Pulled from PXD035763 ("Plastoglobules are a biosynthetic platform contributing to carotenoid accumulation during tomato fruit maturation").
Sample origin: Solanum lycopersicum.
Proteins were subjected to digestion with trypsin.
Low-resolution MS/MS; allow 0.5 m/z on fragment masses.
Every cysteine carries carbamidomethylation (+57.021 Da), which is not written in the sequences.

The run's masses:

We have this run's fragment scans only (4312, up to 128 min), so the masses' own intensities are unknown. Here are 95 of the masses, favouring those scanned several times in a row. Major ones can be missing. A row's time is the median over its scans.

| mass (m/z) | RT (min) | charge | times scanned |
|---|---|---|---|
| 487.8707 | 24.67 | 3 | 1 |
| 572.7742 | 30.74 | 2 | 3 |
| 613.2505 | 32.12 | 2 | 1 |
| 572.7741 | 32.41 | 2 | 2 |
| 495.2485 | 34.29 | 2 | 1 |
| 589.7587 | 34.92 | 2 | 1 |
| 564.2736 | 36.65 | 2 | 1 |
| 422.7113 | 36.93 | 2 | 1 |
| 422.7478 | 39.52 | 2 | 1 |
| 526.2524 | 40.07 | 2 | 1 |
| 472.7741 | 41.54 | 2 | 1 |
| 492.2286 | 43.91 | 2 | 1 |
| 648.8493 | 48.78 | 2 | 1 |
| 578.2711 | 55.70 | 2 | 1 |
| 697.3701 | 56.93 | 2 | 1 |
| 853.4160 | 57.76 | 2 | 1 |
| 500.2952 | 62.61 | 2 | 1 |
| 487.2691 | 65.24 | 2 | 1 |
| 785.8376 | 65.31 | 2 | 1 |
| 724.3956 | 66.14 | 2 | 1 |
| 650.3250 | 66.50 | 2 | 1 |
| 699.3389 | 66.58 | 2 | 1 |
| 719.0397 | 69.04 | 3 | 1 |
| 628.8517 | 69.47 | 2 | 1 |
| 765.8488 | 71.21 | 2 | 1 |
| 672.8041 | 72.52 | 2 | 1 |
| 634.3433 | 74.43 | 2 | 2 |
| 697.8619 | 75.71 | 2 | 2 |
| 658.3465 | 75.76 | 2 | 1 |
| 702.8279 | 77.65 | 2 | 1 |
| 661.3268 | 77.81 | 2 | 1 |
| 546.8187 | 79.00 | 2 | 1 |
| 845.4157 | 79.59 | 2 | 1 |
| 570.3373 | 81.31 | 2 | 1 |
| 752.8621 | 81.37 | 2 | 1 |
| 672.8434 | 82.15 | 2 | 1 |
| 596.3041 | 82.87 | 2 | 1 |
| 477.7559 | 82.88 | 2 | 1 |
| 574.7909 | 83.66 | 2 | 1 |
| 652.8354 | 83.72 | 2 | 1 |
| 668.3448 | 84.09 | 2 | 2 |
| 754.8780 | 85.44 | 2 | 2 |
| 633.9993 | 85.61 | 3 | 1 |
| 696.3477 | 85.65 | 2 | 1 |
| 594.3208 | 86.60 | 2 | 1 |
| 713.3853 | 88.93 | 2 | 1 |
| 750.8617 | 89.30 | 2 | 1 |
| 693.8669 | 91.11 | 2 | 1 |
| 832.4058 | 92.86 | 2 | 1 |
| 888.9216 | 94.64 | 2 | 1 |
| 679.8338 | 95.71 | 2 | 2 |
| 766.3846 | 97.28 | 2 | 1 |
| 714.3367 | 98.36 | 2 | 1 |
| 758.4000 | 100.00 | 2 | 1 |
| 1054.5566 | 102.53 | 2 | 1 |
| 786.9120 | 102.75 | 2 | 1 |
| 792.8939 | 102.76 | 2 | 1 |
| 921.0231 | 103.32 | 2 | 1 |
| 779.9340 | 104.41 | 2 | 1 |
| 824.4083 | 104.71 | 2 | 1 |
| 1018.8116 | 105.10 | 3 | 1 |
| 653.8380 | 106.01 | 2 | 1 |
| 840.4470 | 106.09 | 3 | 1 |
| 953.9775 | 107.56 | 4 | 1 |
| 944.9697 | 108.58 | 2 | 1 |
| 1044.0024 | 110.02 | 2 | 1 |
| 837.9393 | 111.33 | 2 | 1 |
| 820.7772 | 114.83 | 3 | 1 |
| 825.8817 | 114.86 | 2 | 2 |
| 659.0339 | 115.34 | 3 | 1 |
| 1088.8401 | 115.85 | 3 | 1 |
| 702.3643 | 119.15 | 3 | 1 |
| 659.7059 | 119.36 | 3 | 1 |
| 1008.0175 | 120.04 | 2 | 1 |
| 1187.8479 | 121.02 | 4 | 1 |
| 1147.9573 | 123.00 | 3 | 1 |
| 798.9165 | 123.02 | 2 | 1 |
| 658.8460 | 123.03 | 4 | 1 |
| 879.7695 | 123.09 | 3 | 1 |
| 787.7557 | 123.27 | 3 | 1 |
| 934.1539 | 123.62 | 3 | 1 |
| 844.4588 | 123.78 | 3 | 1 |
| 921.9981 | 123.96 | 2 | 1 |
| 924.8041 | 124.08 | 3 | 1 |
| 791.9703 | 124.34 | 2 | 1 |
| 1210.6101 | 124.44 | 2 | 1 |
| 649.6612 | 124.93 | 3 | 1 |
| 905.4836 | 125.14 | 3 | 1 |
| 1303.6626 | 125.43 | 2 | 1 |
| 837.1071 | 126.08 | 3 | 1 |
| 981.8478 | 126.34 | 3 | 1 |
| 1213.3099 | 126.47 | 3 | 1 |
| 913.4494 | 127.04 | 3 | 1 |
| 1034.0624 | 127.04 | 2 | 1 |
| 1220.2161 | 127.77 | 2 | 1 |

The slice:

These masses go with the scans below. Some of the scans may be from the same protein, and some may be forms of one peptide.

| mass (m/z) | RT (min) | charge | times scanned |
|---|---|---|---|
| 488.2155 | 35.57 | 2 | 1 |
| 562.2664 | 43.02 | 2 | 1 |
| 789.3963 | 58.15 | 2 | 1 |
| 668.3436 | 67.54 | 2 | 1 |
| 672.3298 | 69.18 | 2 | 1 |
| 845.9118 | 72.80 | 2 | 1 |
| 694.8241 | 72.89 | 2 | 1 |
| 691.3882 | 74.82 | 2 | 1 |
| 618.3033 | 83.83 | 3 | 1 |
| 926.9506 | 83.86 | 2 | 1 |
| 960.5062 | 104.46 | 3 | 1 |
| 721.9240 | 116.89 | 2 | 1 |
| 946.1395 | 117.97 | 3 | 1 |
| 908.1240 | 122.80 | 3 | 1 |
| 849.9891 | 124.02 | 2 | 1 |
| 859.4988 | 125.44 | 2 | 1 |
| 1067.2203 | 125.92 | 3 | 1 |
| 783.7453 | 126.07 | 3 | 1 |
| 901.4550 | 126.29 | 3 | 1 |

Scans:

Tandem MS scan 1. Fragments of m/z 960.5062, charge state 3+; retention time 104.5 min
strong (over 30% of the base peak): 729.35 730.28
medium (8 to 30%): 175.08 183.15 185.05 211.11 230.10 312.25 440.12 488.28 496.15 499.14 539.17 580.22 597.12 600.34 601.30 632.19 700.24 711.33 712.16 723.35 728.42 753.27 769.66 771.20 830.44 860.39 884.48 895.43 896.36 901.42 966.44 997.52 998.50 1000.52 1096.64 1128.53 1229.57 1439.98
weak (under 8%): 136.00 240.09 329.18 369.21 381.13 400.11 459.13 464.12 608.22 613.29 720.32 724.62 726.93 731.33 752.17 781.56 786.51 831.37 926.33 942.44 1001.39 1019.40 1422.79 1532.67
Peak identities:
175.08	y(3)++ +DSK
464.12	y(4)+ +D
632.19	y(6)+ +PA
729.35	y(7)+ +P
830.44	y(8)+ +T
901.42	y(9)+ +A
1000.52	y(10)+ +V
1128.53	y(12)+ +GA
1229.57	y(13)+ +T
720.32	y(15)++ +PI
942.44	y(20)++
600.34	b(7)+
728.42	b(9)+ +GA
884.48	b(11)+ +GV
997.52	b(12)+ +I
1096.64	b(13)+ +V
769.66	b(18)++
183.15	b(2)-H2O+
240.09	b(3)-H2O+
230.10	a(3)+
730.28	y(7)+ 13C
831.37	y(8)+ 13C
1001.39	y(10)+ 13C
Leading candidate: ISGVSGVGAGVIVEGSAPITGAVATPPADDSK [probable]

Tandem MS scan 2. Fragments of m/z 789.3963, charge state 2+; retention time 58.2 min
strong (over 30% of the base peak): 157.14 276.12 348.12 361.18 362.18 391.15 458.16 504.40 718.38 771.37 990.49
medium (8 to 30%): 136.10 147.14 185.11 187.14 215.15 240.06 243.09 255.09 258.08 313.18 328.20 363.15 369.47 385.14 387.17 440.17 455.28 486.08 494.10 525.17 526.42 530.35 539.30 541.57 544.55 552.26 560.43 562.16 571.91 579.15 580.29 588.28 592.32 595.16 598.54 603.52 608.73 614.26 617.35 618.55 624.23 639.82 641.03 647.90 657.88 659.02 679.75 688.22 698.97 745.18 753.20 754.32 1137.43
Peak identities:
147.14	y(1)+ +K
276.12	y(2)+ +E
391.15	y(3)+ +D
504.40	y(4)+ +I
617.35	y(5)+ +I
718.38	y(6)+ +T
990.49	y(9)+ +SNA
1137.43	y(10)+ +M[+15.9949]
185.11	b(2)+ +AL
313.18	b(3)+ +Q
588.28	b(5)+ +QM[+15.9949]
771.37	b(7)-H2O+
157.14	a(2)+
Leading candidate: ALQQM[+15.9949]SNATIIDEK [secure]

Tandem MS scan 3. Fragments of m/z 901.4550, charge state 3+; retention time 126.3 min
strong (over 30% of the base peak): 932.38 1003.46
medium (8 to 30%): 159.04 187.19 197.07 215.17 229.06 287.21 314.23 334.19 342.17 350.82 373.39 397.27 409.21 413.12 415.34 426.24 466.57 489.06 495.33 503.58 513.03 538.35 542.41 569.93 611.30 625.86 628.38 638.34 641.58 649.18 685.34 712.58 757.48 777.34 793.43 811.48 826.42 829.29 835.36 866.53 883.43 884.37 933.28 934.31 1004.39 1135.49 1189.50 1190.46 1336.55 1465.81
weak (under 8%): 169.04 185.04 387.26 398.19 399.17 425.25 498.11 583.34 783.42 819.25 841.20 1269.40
Peak identities:
649.18	y(5)+
835.36	y(6)+ +W
932.38	y(7)+ +P
1003.46	y(8)+ +A
1189.50	y(9)+ +W
1336.55	y(10)+ +F
215.17	b(2)+ +TL
314.23	b(3)+ +V
413.12	b(4)+ +V
542.41	b(5)+ +E
569.93	b(11)++
757.48	b(14)++ +VEF
197.07	b(2)-H2O+
611.30	b(6)-H2O+
811.48	b(8)-H2O+
187.19	a(2)+
159.04	imm W
933.28	y(7)+ 13C
1004.39	y(8)+ 13C
1190.46	y(9)+ 13C
Leading candidate: TLVVESTVPVLVEFWAPWCGPCR [secure]

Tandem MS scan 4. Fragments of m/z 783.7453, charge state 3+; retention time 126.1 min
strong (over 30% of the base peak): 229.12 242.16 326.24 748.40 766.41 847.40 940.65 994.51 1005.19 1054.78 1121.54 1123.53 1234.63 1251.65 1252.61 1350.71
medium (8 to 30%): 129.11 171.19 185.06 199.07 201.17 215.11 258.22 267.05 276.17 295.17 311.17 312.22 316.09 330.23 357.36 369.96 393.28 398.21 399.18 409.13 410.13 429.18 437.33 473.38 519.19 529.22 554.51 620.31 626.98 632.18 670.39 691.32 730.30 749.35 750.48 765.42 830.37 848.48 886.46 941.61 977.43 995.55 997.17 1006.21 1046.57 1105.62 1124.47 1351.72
Peak identities:
276.17	y(2)+ +EK
519.19	y(4)+ +NE
620.31	y(5)+ +T
691.32	y(6)+ +A
748.40	y(7)+ +G
847.40	y(8)+ +V
994.51	y(9)+ +F
1123.53	y(10)+ +E
1251.65	y(11)+ +K
1350.71	y(12)+ +V
940.65	y(17)++
1005.19	y(18)++ +E
1054.78	y(19)++ +V
129.11	b(2)+ +AG
242.16	b(3)+ +I
670.39	b(7)+
886.46	b(9)+ +DT
258.22	y(2)-H2O+
730.30	y(7)-H2O+
977.43	y(9)-NH3+
1105.62	y(10)-H2O+
830.37	y(8)-NH3+ or b(16)++
749.35	y(7)+ 13C
848.48	y(8)+ 13C
995.55	y(9)+ 13C
1124.47	y(10)+ 13C
1252.61	y(11)+ 13C
1351.72	y(12)+ 13C
Leading candidate: AGIVESLDTLVKEFVGATNEEK [secure]

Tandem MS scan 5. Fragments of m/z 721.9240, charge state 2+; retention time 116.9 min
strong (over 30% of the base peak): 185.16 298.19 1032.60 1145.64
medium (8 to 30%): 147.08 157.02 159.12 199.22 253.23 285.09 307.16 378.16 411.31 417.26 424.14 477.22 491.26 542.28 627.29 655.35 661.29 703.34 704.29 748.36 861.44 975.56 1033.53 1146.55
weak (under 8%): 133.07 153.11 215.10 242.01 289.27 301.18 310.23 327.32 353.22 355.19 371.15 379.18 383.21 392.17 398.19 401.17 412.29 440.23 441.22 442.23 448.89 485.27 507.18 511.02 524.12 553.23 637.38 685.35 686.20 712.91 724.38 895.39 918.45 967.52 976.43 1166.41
Peak identities:
147.08	y(1)+ +K
307.16	y(2)+ +C
378.16	y(3)+ +A
491.26	y(4)+ +L
661.29	y(6)+ +GL
748.36	y(7)+ +S
861.44	y(8)+ +I
918.45	y(9)+ +G
975.56	y(10)+ +G
1032.60	y(11)+ +G
1145.64	y(12)+ +I
185.16	b(2)+ +IA
298.19	b(3)+ +I
411.31	b(4)+ +I
157.02	a(2)+
383.21	a(4)+
440.23	a(5)+
712.91	precursor-H2O++
379.18	y(3)+ 13C
976.43	y(10)+ 13C
1033.53	y(11)+ 13C
1146.55	y(12)+ 13C
Leading candidate: IAIIGGGISGLLACK [secure]

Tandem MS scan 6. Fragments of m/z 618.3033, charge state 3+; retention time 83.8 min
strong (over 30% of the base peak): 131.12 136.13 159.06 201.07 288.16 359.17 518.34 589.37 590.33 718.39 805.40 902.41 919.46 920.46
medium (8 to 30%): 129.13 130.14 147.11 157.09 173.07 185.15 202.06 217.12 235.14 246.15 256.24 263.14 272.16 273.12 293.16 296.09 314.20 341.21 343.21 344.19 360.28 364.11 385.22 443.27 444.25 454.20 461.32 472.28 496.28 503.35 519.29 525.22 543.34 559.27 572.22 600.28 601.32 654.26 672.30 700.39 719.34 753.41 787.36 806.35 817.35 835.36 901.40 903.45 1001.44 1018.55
Peak identities:
147.11	y(1)+ +K
246.15	y(2)+ +V
360.28	y(3)+ +N
461.32	y(4)+ +T
518.34	y(5)+ +G
589.37	y(6)+ +A
718.39	y(7)+ +E
805.40	y(8)+ +S
919.46	y(9)+ +N
1018.55	y(10)+ +V
159.06	b(2)+ +SA
288.16	b(3)+ +E
359.17	b(4)+ +A
472.28	b(5)+ +L
543.34	b(6)+ +A
672.30	b(7)+ +E
835.36	b(8)+ +Y
129.13	y(1)-H2O+
343.21	y(3)-NH3+
443.27	y(4)-H2O+
700.39	y(7)-H2O+
341.21	b(4)-H2O+
817.35	b(8)-H2O+
559.27	b(11)-H2O++
131.12	a(2)+
525.22	b(6)-H2O+ or b(10)++
136.13	imm Y
519.29	y(5)+ 13C
590.33	y(6)+ 13C
719.34	y(7)+ 13C
806.35	y(8)+ 13C
920.46	y(9)+ 13C
Leading candidate: SAEALAEYVNSEAGTNVK [secure]

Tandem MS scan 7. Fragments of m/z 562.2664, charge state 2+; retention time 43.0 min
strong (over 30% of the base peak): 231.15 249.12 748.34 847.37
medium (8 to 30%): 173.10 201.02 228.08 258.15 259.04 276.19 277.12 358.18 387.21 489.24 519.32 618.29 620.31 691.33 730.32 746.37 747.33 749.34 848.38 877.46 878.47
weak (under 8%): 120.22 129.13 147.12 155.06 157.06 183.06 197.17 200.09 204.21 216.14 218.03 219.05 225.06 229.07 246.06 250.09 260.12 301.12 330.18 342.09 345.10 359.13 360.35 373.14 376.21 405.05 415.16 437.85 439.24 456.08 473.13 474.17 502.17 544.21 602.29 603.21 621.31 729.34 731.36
Relative to scan 4, the neutral mass is about 1225.70 Da lighter. Shared peaks include scan 4's y(2)+, y(4)+, y(5)+, y(6)+, y(7)+ and y(8)+.
Peak identities:
147.12	y(1)+ +K
276.19	y(2)+ +E
519.32	y(4)+ +NE
620.31	y(5)+ +T
691.33	y(6)+ +A
748.34	y(7)+ +G
847.37	y(8)+ +V
277.12	b(2)+ +EF
376.21	b(3)+ +V
129.13	y(1)-H2O+
258.15	y(2)-H2O+
387.21	y(3)-H2O+
502.17	y(4)-NH3+
602.29	y(5)-H2O+
603.21	y(5)-NH3+
730.32	y(7)-H2O+
358.18	b(3)-H2O+
415.16	b(4)-H2O+
249.12	a(2)+
259.04	b(2)-H2O+ or y(2)-NH3+
120.22	imm F
621.31	y(5)+ 13C
749.34	y(7)+ 13C
Leading candidate: EFVGATNEEK [secure]

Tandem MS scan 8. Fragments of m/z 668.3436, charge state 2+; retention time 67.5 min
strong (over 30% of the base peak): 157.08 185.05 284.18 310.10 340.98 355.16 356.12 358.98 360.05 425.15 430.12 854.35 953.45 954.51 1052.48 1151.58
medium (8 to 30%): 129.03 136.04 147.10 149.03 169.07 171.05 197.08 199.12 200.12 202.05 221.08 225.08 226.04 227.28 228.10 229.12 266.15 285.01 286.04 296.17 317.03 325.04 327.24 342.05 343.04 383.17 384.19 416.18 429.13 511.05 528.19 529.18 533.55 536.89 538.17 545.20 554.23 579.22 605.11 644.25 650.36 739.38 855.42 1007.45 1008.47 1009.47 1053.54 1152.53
Peak identities:
147.10	y(1)+ +K
310.10	y(2)+ +Y
425.15	y(3)+ +D
538.17	y(4)+ +I
739.38	y(6)+ +SN
854.35	y(7)+ +D
953.45	y(8)+ +V
1052.48	y(9)+ +V
1151.58	y(10)+ +V
185.05	b(2)+ +SP
284.18	b(3)+ +V
383.17	b(4)+ +V
129.03	y(1)-H2O+
266.15	b(3)-H2O+
579.22	b(6)-H2O+
1008.47	b(10)-H2O+
157.08	a(2)+
355.16	a(4)+
136.04	imm Y
855.42	y(7)+ 13C
954.51	y(8)+ 13C
1053.54	y(9)+ 13C
1152.53	y(10)+ 13C
Leading candidate: SPVVVDSNIDYK [secure]

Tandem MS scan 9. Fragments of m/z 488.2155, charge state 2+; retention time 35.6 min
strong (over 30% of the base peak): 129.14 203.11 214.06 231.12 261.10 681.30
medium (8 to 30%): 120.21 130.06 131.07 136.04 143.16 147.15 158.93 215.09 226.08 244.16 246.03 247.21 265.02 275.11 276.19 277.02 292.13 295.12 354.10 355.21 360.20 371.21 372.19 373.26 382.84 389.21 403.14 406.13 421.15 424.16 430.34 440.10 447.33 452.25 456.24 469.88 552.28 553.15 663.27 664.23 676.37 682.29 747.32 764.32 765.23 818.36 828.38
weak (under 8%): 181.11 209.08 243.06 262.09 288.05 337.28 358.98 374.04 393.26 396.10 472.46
Peak identities:
147.15	y(1)+ +K
261.10	y(2)+ +N
389.21	y(3)+ +Q
552.28	y(4)+ +Y
681.30	y(5)+ +E
828.38	y(6)+ +M[+15.9949]
295.12	b(2)+ +FM[+15.9949]
424.16	b(3)+ +E
129.14	y(1)-H2O+
243.06	y(2)-H2O+
244.16	y(2)-NH3+
371.21	y(3)-H2O+
372.19	y(3)-NH3+
663.27	y(5)-H2O+
406.13	b(3)-H2O+
396.10	a(3)+
136.04	imm Y
373.26	y(3)-NH3+ 13C
553.15	y(4)+ 13C
664.23	y(5)-H2O+ 13C
682.29	y(5)+ 13C
Leading candidate: FM[+15.9949]EYQNK [secure]

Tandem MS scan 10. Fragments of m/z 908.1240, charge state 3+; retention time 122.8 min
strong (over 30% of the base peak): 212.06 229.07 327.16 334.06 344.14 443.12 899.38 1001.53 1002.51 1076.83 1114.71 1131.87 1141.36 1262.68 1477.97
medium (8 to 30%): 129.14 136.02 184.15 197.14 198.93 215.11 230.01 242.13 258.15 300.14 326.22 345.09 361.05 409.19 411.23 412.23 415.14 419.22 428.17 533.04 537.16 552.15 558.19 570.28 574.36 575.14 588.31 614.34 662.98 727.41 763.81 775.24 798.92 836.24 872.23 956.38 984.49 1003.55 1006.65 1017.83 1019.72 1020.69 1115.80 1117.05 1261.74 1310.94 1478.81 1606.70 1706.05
Peak identities:
588.31	y(5)+
1001.53	y(9)+
1114.71	y(10)+ +L
1261.74	y(11)+ +F
1477.97	y(13)+ +SE
1606.70	y(14)+ +E
1706.05	y(15)+ +V
984.49	y(17)++ +DF
1076.83	y(19)++ +LA
229.07	b(2)+ +NN
344.14	b(3)+ +D
443.12	b(4)+ +V
129.14	y(1)-H2O+
258.15	y(2)-NH3+
570.28	y(5)-H2O+
212.06	b(2)-NH3+
326.22	b(3)-H2O+
327.16	b(3)-NH3+
727.41	a(7)+
1002.51	y(9)+ 13C
1115.80	y(10)+ 13C
1478.81	y(13)+ 13C
Leading candidate: NNDVQLADFVESEFLGEQVEAIKK [secure]

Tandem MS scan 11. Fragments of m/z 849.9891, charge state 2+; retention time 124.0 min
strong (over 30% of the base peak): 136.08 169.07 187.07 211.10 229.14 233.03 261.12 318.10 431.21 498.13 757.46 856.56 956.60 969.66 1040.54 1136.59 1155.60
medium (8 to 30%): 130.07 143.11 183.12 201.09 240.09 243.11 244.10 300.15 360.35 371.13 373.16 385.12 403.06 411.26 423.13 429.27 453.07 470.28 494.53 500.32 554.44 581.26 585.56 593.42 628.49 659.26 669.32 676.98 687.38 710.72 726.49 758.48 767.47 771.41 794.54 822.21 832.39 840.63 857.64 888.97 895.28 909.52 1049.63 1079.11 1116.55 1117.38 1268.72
Peak identities:
373.16	y(3)+ +LLK
757.46	y(7)+
856.56	y(8)+ +V
969.66	y(9)+ +I
1040.54	y(10)+ +A
1155.60	y(11)+ +D
1268.72	y(12)+ +I
261.12	b(2)+ +M[+15.9949]L
318.10	b(3)+ +G
431.21	b(4)+ +L
659.26	b(6)+ +ID
130.07	y(1)-NH3+
300.15	b(3)-H2O+
233.03	a(2)+
243.11	b(2)-H2O+ or y(2)-NH3+
758.48	y(7)+ 13C
857.64	y(8)+ 13C
Leading candidate: M[+15.9949]LGLIDAIVPSAELLK [secure]

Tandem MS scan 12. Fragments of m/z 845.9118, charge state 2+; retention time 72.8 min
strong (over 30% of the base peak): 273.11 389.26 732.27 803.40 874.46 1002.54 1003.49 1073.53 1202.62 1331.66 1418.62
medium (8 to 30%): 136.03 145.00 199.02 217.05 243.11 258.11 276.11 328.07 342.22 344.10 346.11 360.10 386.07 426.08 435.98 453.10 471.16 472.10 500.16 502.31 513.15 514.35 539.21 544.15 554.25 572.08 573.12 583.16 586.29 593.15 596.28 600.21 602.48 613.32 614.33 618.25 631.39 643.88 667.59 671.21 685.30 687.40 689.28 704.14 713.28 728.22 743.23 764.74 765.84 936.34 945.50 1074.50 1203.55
Peak identities:
276.11	y(2)+ +EK
389.26	y(3)+ +I
502.31	y(4)+ +L
631.39	y(5)+ +E
732.27	y(6)+ +T
803.40	y(7)+ +A
874.46	y(8)+ +A
945.50	y(9)+ +A
1002.54	y(10)+ +G
1073.53	y(11)+ +A
1202.62	y(12)+ +E
1331.66	y(13)+ +E
1418.62	y(14)+ +S
145.00	b(2)+ +SG
273.11	b(3)+ +Q
360.10	b(4)+ +S
618.25	b(6)+ +EE
689.28	b(7)+ +A
258.11	y(2)-H2O+
613.32	y(5)-H2O+
614.33	y(5)-NH3+
471.16	b(5)-H2O+
472.10	b(5)-NH3+
600.21	b(6)-H2O+
671.21	b(7)-H2O+
728.22	b(8)-H2O+
1003.49	y(10)+ 13C
1074.50	y(11)+ 13C
1203.55	y(12)+ 13C
Leading candidate: SGQSEEAGAAATELIEK [secure]

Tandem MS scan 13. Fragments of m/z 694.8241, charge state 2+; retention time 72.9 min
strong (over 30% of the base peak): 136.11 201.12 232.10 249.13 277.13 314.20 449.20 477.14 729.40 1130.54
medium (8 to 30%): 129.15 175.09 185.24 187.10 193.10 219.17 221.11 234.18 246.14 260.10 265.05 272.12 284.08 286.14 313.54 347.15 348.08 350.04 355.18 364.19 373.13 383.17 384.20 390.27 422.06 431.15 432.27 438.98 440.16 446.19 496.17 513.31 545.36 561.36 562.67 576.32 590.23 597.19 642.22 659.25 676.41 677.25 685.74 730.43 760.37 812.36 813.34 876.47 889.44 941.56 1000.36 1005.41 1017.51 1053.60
Peak identities:
175.09	y(1)+ +R
561.36	y(5)+
676.41	y(6)+ +D
889.44	y(8)+ +NV
185.24	b(2)+ +AI
314.20	b(3)+ +E
272.12	y(2)-NH3+
597.19	b(6)-NH3+
286.14	a(3)+
659.25	y(6)-NH3+ or y(12)++
685.74	precursor-H2O++
677.25	y(6)+ 13C
Leading candidate: AIEGENVDSGQNR [probable]

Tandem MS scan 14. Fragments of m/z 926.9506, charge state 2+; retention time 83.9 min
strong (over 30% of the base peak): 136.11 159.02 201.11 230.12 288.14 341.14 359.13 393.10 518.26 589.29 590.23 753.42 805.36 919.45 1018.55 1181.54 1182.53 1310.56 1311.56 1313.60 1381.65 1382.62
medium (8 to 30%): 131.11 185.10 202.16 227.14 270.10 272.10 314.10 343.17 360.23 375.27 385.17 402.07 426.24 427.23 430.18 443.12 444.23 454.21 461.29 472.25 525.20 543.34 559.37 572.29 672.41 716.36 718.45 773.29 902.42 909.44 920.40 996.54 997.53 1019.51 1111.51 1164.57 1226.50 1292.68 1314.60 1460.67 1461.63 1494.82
Same neutral mass as scan 6, at another charge and at about the same time. The peaks in common include scan 6's y(3)+, y(4)+, y(5)+, y(6)+, y(7)+, y(8)+, y(9)+ and y(10)+.
Peak identities:
360.23	y(3)+ +NVK
461.29	y(4)+ +T
518.26	y(5)+ +G
589.29	y(6)+ +A
718.45	y(7)+ +E
805.36	y(8)+ +S
919.45	y(9)+ +N
1018.55	y(10)+ +V
1181.54	y(11)+ +Y
1310.56	y(12)+ +E
1381.65	y(13)+ +A
1494.82	y(14)+ +L
159.02	b(2)+ +SA
288.14	b(3)+ +E
359.13	b(4)+ +A
472.25	b(5)+ +L
543.34	b(6)+ +A
672.41	b(7)+ +E
343.17	y(3)-NH3+
572.29	y(6)-NH3+
902.42	y(9)-NH3+
1164.57	y(11)-NH3+
1292.68	y(12)-H2O+
270.10	b(3)-H2O+
341.14	b(4)-H2O+
454.21	b(5)-H2O+
525.20	b(6)-H2O+
131.11	a(2)+
444.23	a(5)+ or y(4)-NH3+
136.11	imm Y
590.23	y(6)+ 13C
920.40	y(9)+ 13C
1019.51	y(10)+ 13C
1182.53	y(11)+ 13C
1311.56	y(12)+ 13C
1382.62	y(13)+ 13C
Leading candidate: SAEALAEYVNSEAGTNVK [secure]

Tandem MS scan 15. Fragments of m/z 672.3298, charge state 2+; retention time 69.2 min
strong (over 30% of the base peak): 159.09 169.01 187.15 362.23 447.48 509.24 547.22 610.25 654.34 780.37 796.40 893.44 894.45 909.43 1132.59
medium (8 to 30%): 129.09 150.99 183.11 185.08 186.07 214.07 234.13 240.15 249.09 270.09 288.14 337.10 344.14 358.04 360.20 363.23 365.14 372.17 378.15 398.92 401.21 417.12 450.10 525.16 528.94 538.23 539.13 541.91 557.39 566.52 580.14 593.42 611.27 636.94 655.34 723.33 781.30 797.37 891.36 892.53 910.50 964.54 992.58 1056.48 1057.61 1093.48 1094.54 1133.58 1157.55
Peak identities:
234.13	y(2)+ +SK
362.23	y(4)+ +GA
509.24	y(5)+ +F
610.25	y(6)+ +T
723.33	y(7)+ +L
780.37	y(8)+ +G
909.43	y(9)+ +E
1056.48	y(10)+ +M[+15.9949]
528.94	y(10)++
1157.55	y(11)+ +T
187.15	b(2)+ +SV
288.14	b(3)+ +T
129.09	y(1)-H2O+
344.14	y(4)-H2O+
169.01	b(2)-H2O+
270.09	b(3)-H2O+
417.12	b(4)-H2O+
159.09	a(2)+
611.27	y(6)+ 13C
781.30	y(8)+ 13C
910.50	y(9)+ 13C
1057.61	y(10)+ 13C
Leading candidate: SVTM[+15.9949]EGLTFGASK [secure]

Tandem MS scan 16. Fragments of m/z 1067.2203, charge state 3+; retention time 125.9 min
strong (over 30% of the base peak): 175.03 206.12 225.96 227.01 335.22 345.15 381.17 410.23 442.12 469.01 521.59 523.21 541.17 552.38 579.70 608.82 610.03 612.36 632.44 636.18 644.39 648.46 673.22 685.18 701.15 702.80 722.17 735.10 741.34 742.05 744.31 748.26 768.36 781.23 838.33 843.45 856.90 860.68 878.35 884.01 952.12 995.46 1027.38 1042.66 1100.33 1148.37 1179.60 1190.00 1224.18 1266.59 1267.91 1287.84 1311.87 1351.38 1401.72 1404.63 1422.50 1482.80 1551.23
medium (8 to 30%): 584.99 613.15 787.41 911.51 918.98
Peak identities:
175.03	y(1)+ +R
768.36	y(6)+
995.46	y(8)+ +NL
1179.60	y(10)+ +IA
1266.59	y(11)+ +S
1482.80	y(13)+ +SE
878.35	b(7)+
552.38	b(9)++ +PQ
608.82	b(10)++ +L
644.39	b(11)++ +A
Leading candidate: ECIHPQIPQLAIIGFSESIANLYTSEIR [probable]

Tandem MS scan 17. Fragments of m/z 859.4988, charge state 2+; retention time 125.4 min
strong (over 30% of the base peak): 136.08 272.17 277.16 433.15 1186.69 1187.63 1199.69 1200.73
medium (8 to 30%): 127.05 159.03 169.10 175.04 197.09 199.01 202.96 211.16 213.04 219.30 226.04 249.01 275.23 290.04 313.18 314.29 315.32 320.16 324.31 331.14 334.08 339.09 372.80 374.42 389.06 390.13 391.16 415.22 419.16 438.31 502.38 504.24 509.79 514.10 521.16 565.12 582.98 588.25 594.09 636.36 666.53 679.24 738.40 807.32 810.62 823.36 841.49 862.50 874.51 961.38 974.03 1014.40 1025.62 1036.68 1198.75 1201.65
Peak identities:
275.23	y(2)+ +QK
636.36	y(5)+ +DFV
862.50	y(7)+ +LL
1186.69	y(10)+ +PQV
594.09	y(10)++
277.16	b(2)+ +YL
433.15	b(4)+ +VG
415.22	b(4)-H2O+
504.24	y(4)-NH3+ or a(5)+
1187.63	y(10)+ 13C
Leading candidate: YLVGVPQVLLDFVQK [secure]

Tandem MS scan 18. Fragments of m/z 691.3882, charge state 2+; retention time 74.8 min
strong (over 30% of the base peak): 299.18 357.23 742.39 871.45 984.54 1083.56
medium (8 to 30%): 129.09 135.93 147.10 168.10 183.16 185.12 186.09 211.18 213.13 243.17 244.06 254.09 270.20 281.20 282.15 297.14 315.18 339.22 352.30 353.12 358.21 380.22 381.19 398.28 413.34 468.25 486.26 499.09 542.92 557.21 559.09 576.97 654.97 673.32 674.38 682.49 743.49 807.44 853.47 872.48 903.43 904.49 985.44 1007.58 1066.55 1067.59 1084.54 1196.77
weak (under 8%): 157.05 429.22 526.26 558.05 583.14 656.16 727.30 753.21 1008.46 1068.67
Peak identities:
147.10	y(1)+ +K
357.23	y(3)+ +PI
486.26	y(4)+ +E
557.21	y(5)+ +A
742.39	y(7)+ +GQ
871.45	y(8)+ +E
984.54	y(9)+ +L
1083.56	y(10)+ +V
1196.77	y(11)+ +I
186.09	b(2)+ +QG
299.18	b(3)+ +I
398.28	b(4)+ +V
129.09	y(1)-H2O+
243.17	y(2)-NH3+
339.22	y(3)-H2O+
468.25	y(4)-H2O+
853.47	y(8)-H2O+
1066.55	y(10)-NH3+
168.10	b(2)-H2O+
281.20	b(3)-H2O+
282.15	b(3)-NH3+
380.22	b(4)-H2O+
381.19	b(4)-NH3+
807.44	b(8)-H2O+
1007.58	b(10)-H2O+
682.49	precursor-H2O++
358.21	y(3)+ 13C
743.49	y(7)+ 13C
872.48	y(8)+ 13C
985.44	y(9)+ 13C
1067.59	y(10)-NH3+ 13C
1084.54	y(10)+ 13C
Leading candidate: QGIVLEGQAEPIK [secure]

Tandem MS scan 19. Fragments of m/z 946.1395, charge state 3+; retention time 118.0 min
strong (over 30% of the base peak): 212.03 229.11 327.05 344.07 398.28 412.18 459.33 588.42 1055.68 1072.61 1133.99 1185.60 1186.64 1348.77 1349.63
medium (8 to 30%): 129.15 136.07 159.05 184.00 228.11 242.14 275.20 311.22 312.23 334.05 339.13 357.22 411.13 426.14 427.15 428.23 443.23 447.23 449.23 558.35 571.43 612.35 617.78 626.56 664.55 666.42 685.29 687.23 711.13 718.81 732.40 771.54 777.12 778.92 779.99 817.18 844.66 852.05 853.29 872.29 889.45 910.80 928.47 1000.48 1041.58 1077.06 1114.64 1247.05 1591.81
Peak identities:
275.20	y(2)+ +KK
459.33	y(4)+ +AI
588.42	y(5)+ +E
1072.61	y(9)+
1185.60	y(10)+ +L
1348.77	y(11)+ +Y
1591.81	y(13)+ +NE
910.80	y(15)++ +VE
1041.58	y(17)++ +DF
1077.06	y(18)++ +A
1133.99	y(19)++ +L
1247.05	y(21)++ +VQ
229.11	b(2)+ +NN
344.07	b(3)+ +D
443.23	b(4)+ +V
129.15	y(1)-H2O+
852.05	y(14)-H2O++
426.14	b(4)-NH3+
1000.48	b(9)-NH3+
571.43	y(5)-NH3+ or b(5)+
136.07	imm Y
1186.64	y(10)+ 13C
1349.63	y(11)+ 13C
Leading candidate: NNDVQLADFVENEYLQEQVEAIKK [secure]

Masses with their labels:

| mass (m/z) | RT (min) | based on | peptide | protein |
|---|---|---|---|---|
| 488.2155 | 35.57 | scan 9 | FM[+15.9949]EYQNK | Ferritin (A0A3Q7GLI0) |
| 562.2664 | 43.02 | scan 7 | EFVGATNEEK | protein disulfide-isomerase (A0A3Q7ENV3) |
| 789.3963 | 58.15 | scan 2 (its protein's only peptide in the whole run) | ALQQM[+15.9949]SNATIIDEK | Signal recognition particle subunit SRP54 1 (P49971) (rests on one peptide) |
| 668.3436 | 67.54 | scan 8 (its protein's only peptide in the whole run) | SPVVVDSNIDYK | ALD3H1 (rests on one peptide) |
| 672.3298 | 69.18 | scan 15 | SVTM[+15.9949]EGLTFGASK | Translation elongation factor EF1B beta/delta subunit guanine nucleotide exchange domain-containing protein (A0A3Q7EMP9) |
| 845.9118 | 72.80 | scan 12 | SGQSEEAGAAATELIEK | RanBP1 |
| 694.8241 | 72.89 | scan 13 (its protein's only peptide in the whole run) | AIEGENVDSGQNR | Reverse transcriptase Ty1/copia-type domain-containing protein (A0A3Q7FL19) (rests on one peptide) |
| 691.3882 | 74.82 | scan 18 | QGIVLEGQAEPIK | Flavin-containing monooxygenase (A0A3Q7EUT2) |
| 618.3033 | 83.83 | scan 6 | SAEALAEYVNSEAGTNVK | protein disulfide-isomerase (A0A3Q7ENV3) |
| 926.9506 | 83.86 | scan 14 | SAEALAEYVNSEAGTNVK | protein disulfide-isomerase (A0A3Q7ENV3) |
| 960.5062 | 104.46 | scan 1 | ISGVSGVGAGVIVEGSAPITGAVATPPADDSK | Translation elongation factor EF1B beta/delta subunit guanine nucleotide exchange domain-containing protein (A0A3Q7EMP9) |
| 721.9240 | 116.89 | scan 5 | IAIIGGGISGLLACK | Flavin-containing monooxygenase (A0A3Q7EUT2) |
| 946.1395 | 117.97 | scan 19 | NNDVQLADFVENEYLQEQVEAIKK | Ferritin (A0A3Q7GLI0) |
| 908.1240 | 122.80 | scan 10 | NNDVQLADFVESEFLGEQVEAIKK | a variant or close relative of Ferritin (A0A3Q7GLI0) |
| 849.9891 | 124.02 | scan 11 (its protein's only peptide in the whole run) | M[+15.9949]LGLIDAIVPSAELLK | Uncharacterized protein (A0A3Q7I313) (rests on one peptide) |
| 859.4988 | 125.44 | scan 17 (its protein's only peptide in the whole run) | YLVGVPQVLLDFVQK | GOLD domain-containing protein (A0A3Q7IIJ5) (rests on one peptide) |
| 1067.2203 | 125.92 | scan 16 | ECIHPQIPQLAIIGFSESIANLYTSEIR | Flavin-containing monooxygenase (A0A3Q7EUT2) |
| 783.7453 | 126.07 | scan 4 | AGIVESLDTLVKEFVGATNEEK | protein disulfide-isomerase (A0A3Q7ENV3) |
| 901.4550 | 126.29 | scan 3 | TLVVESTVPVLVEFWAPWCGPCR | Thioredoxin domain-containing protein (A0A3Q7HH22) |

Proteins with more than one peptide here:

- Scans 1 and 15: 2 peptides of Translation elongation factor EF1B beta/delta subunit guanine nucleotide exchange domain-containing protein (A0A3Q7EMP9). These scans cover residues 67-98 and 168-180 of its 241 residues.
- Scans 4, 6, 7 and 14: 3 peptides of protein disulfide-isomerase (LOC101244123, A0A3Q7ENV3). These scans cover residues 119-136 and 264-285 of its 359 residues.
- Scans 5, 16 and 18: 3 peptides of Flavin-containing monooxygenase (A0A3Q7EUT2). These scans cover residues 9-23, 342-354 and 397-424 of its 510 residues.
- Scans 9, 10 and 19: 3 peptides of Ferritin (LOC101260346, A0A3Q7GLI0) or of its close relatives.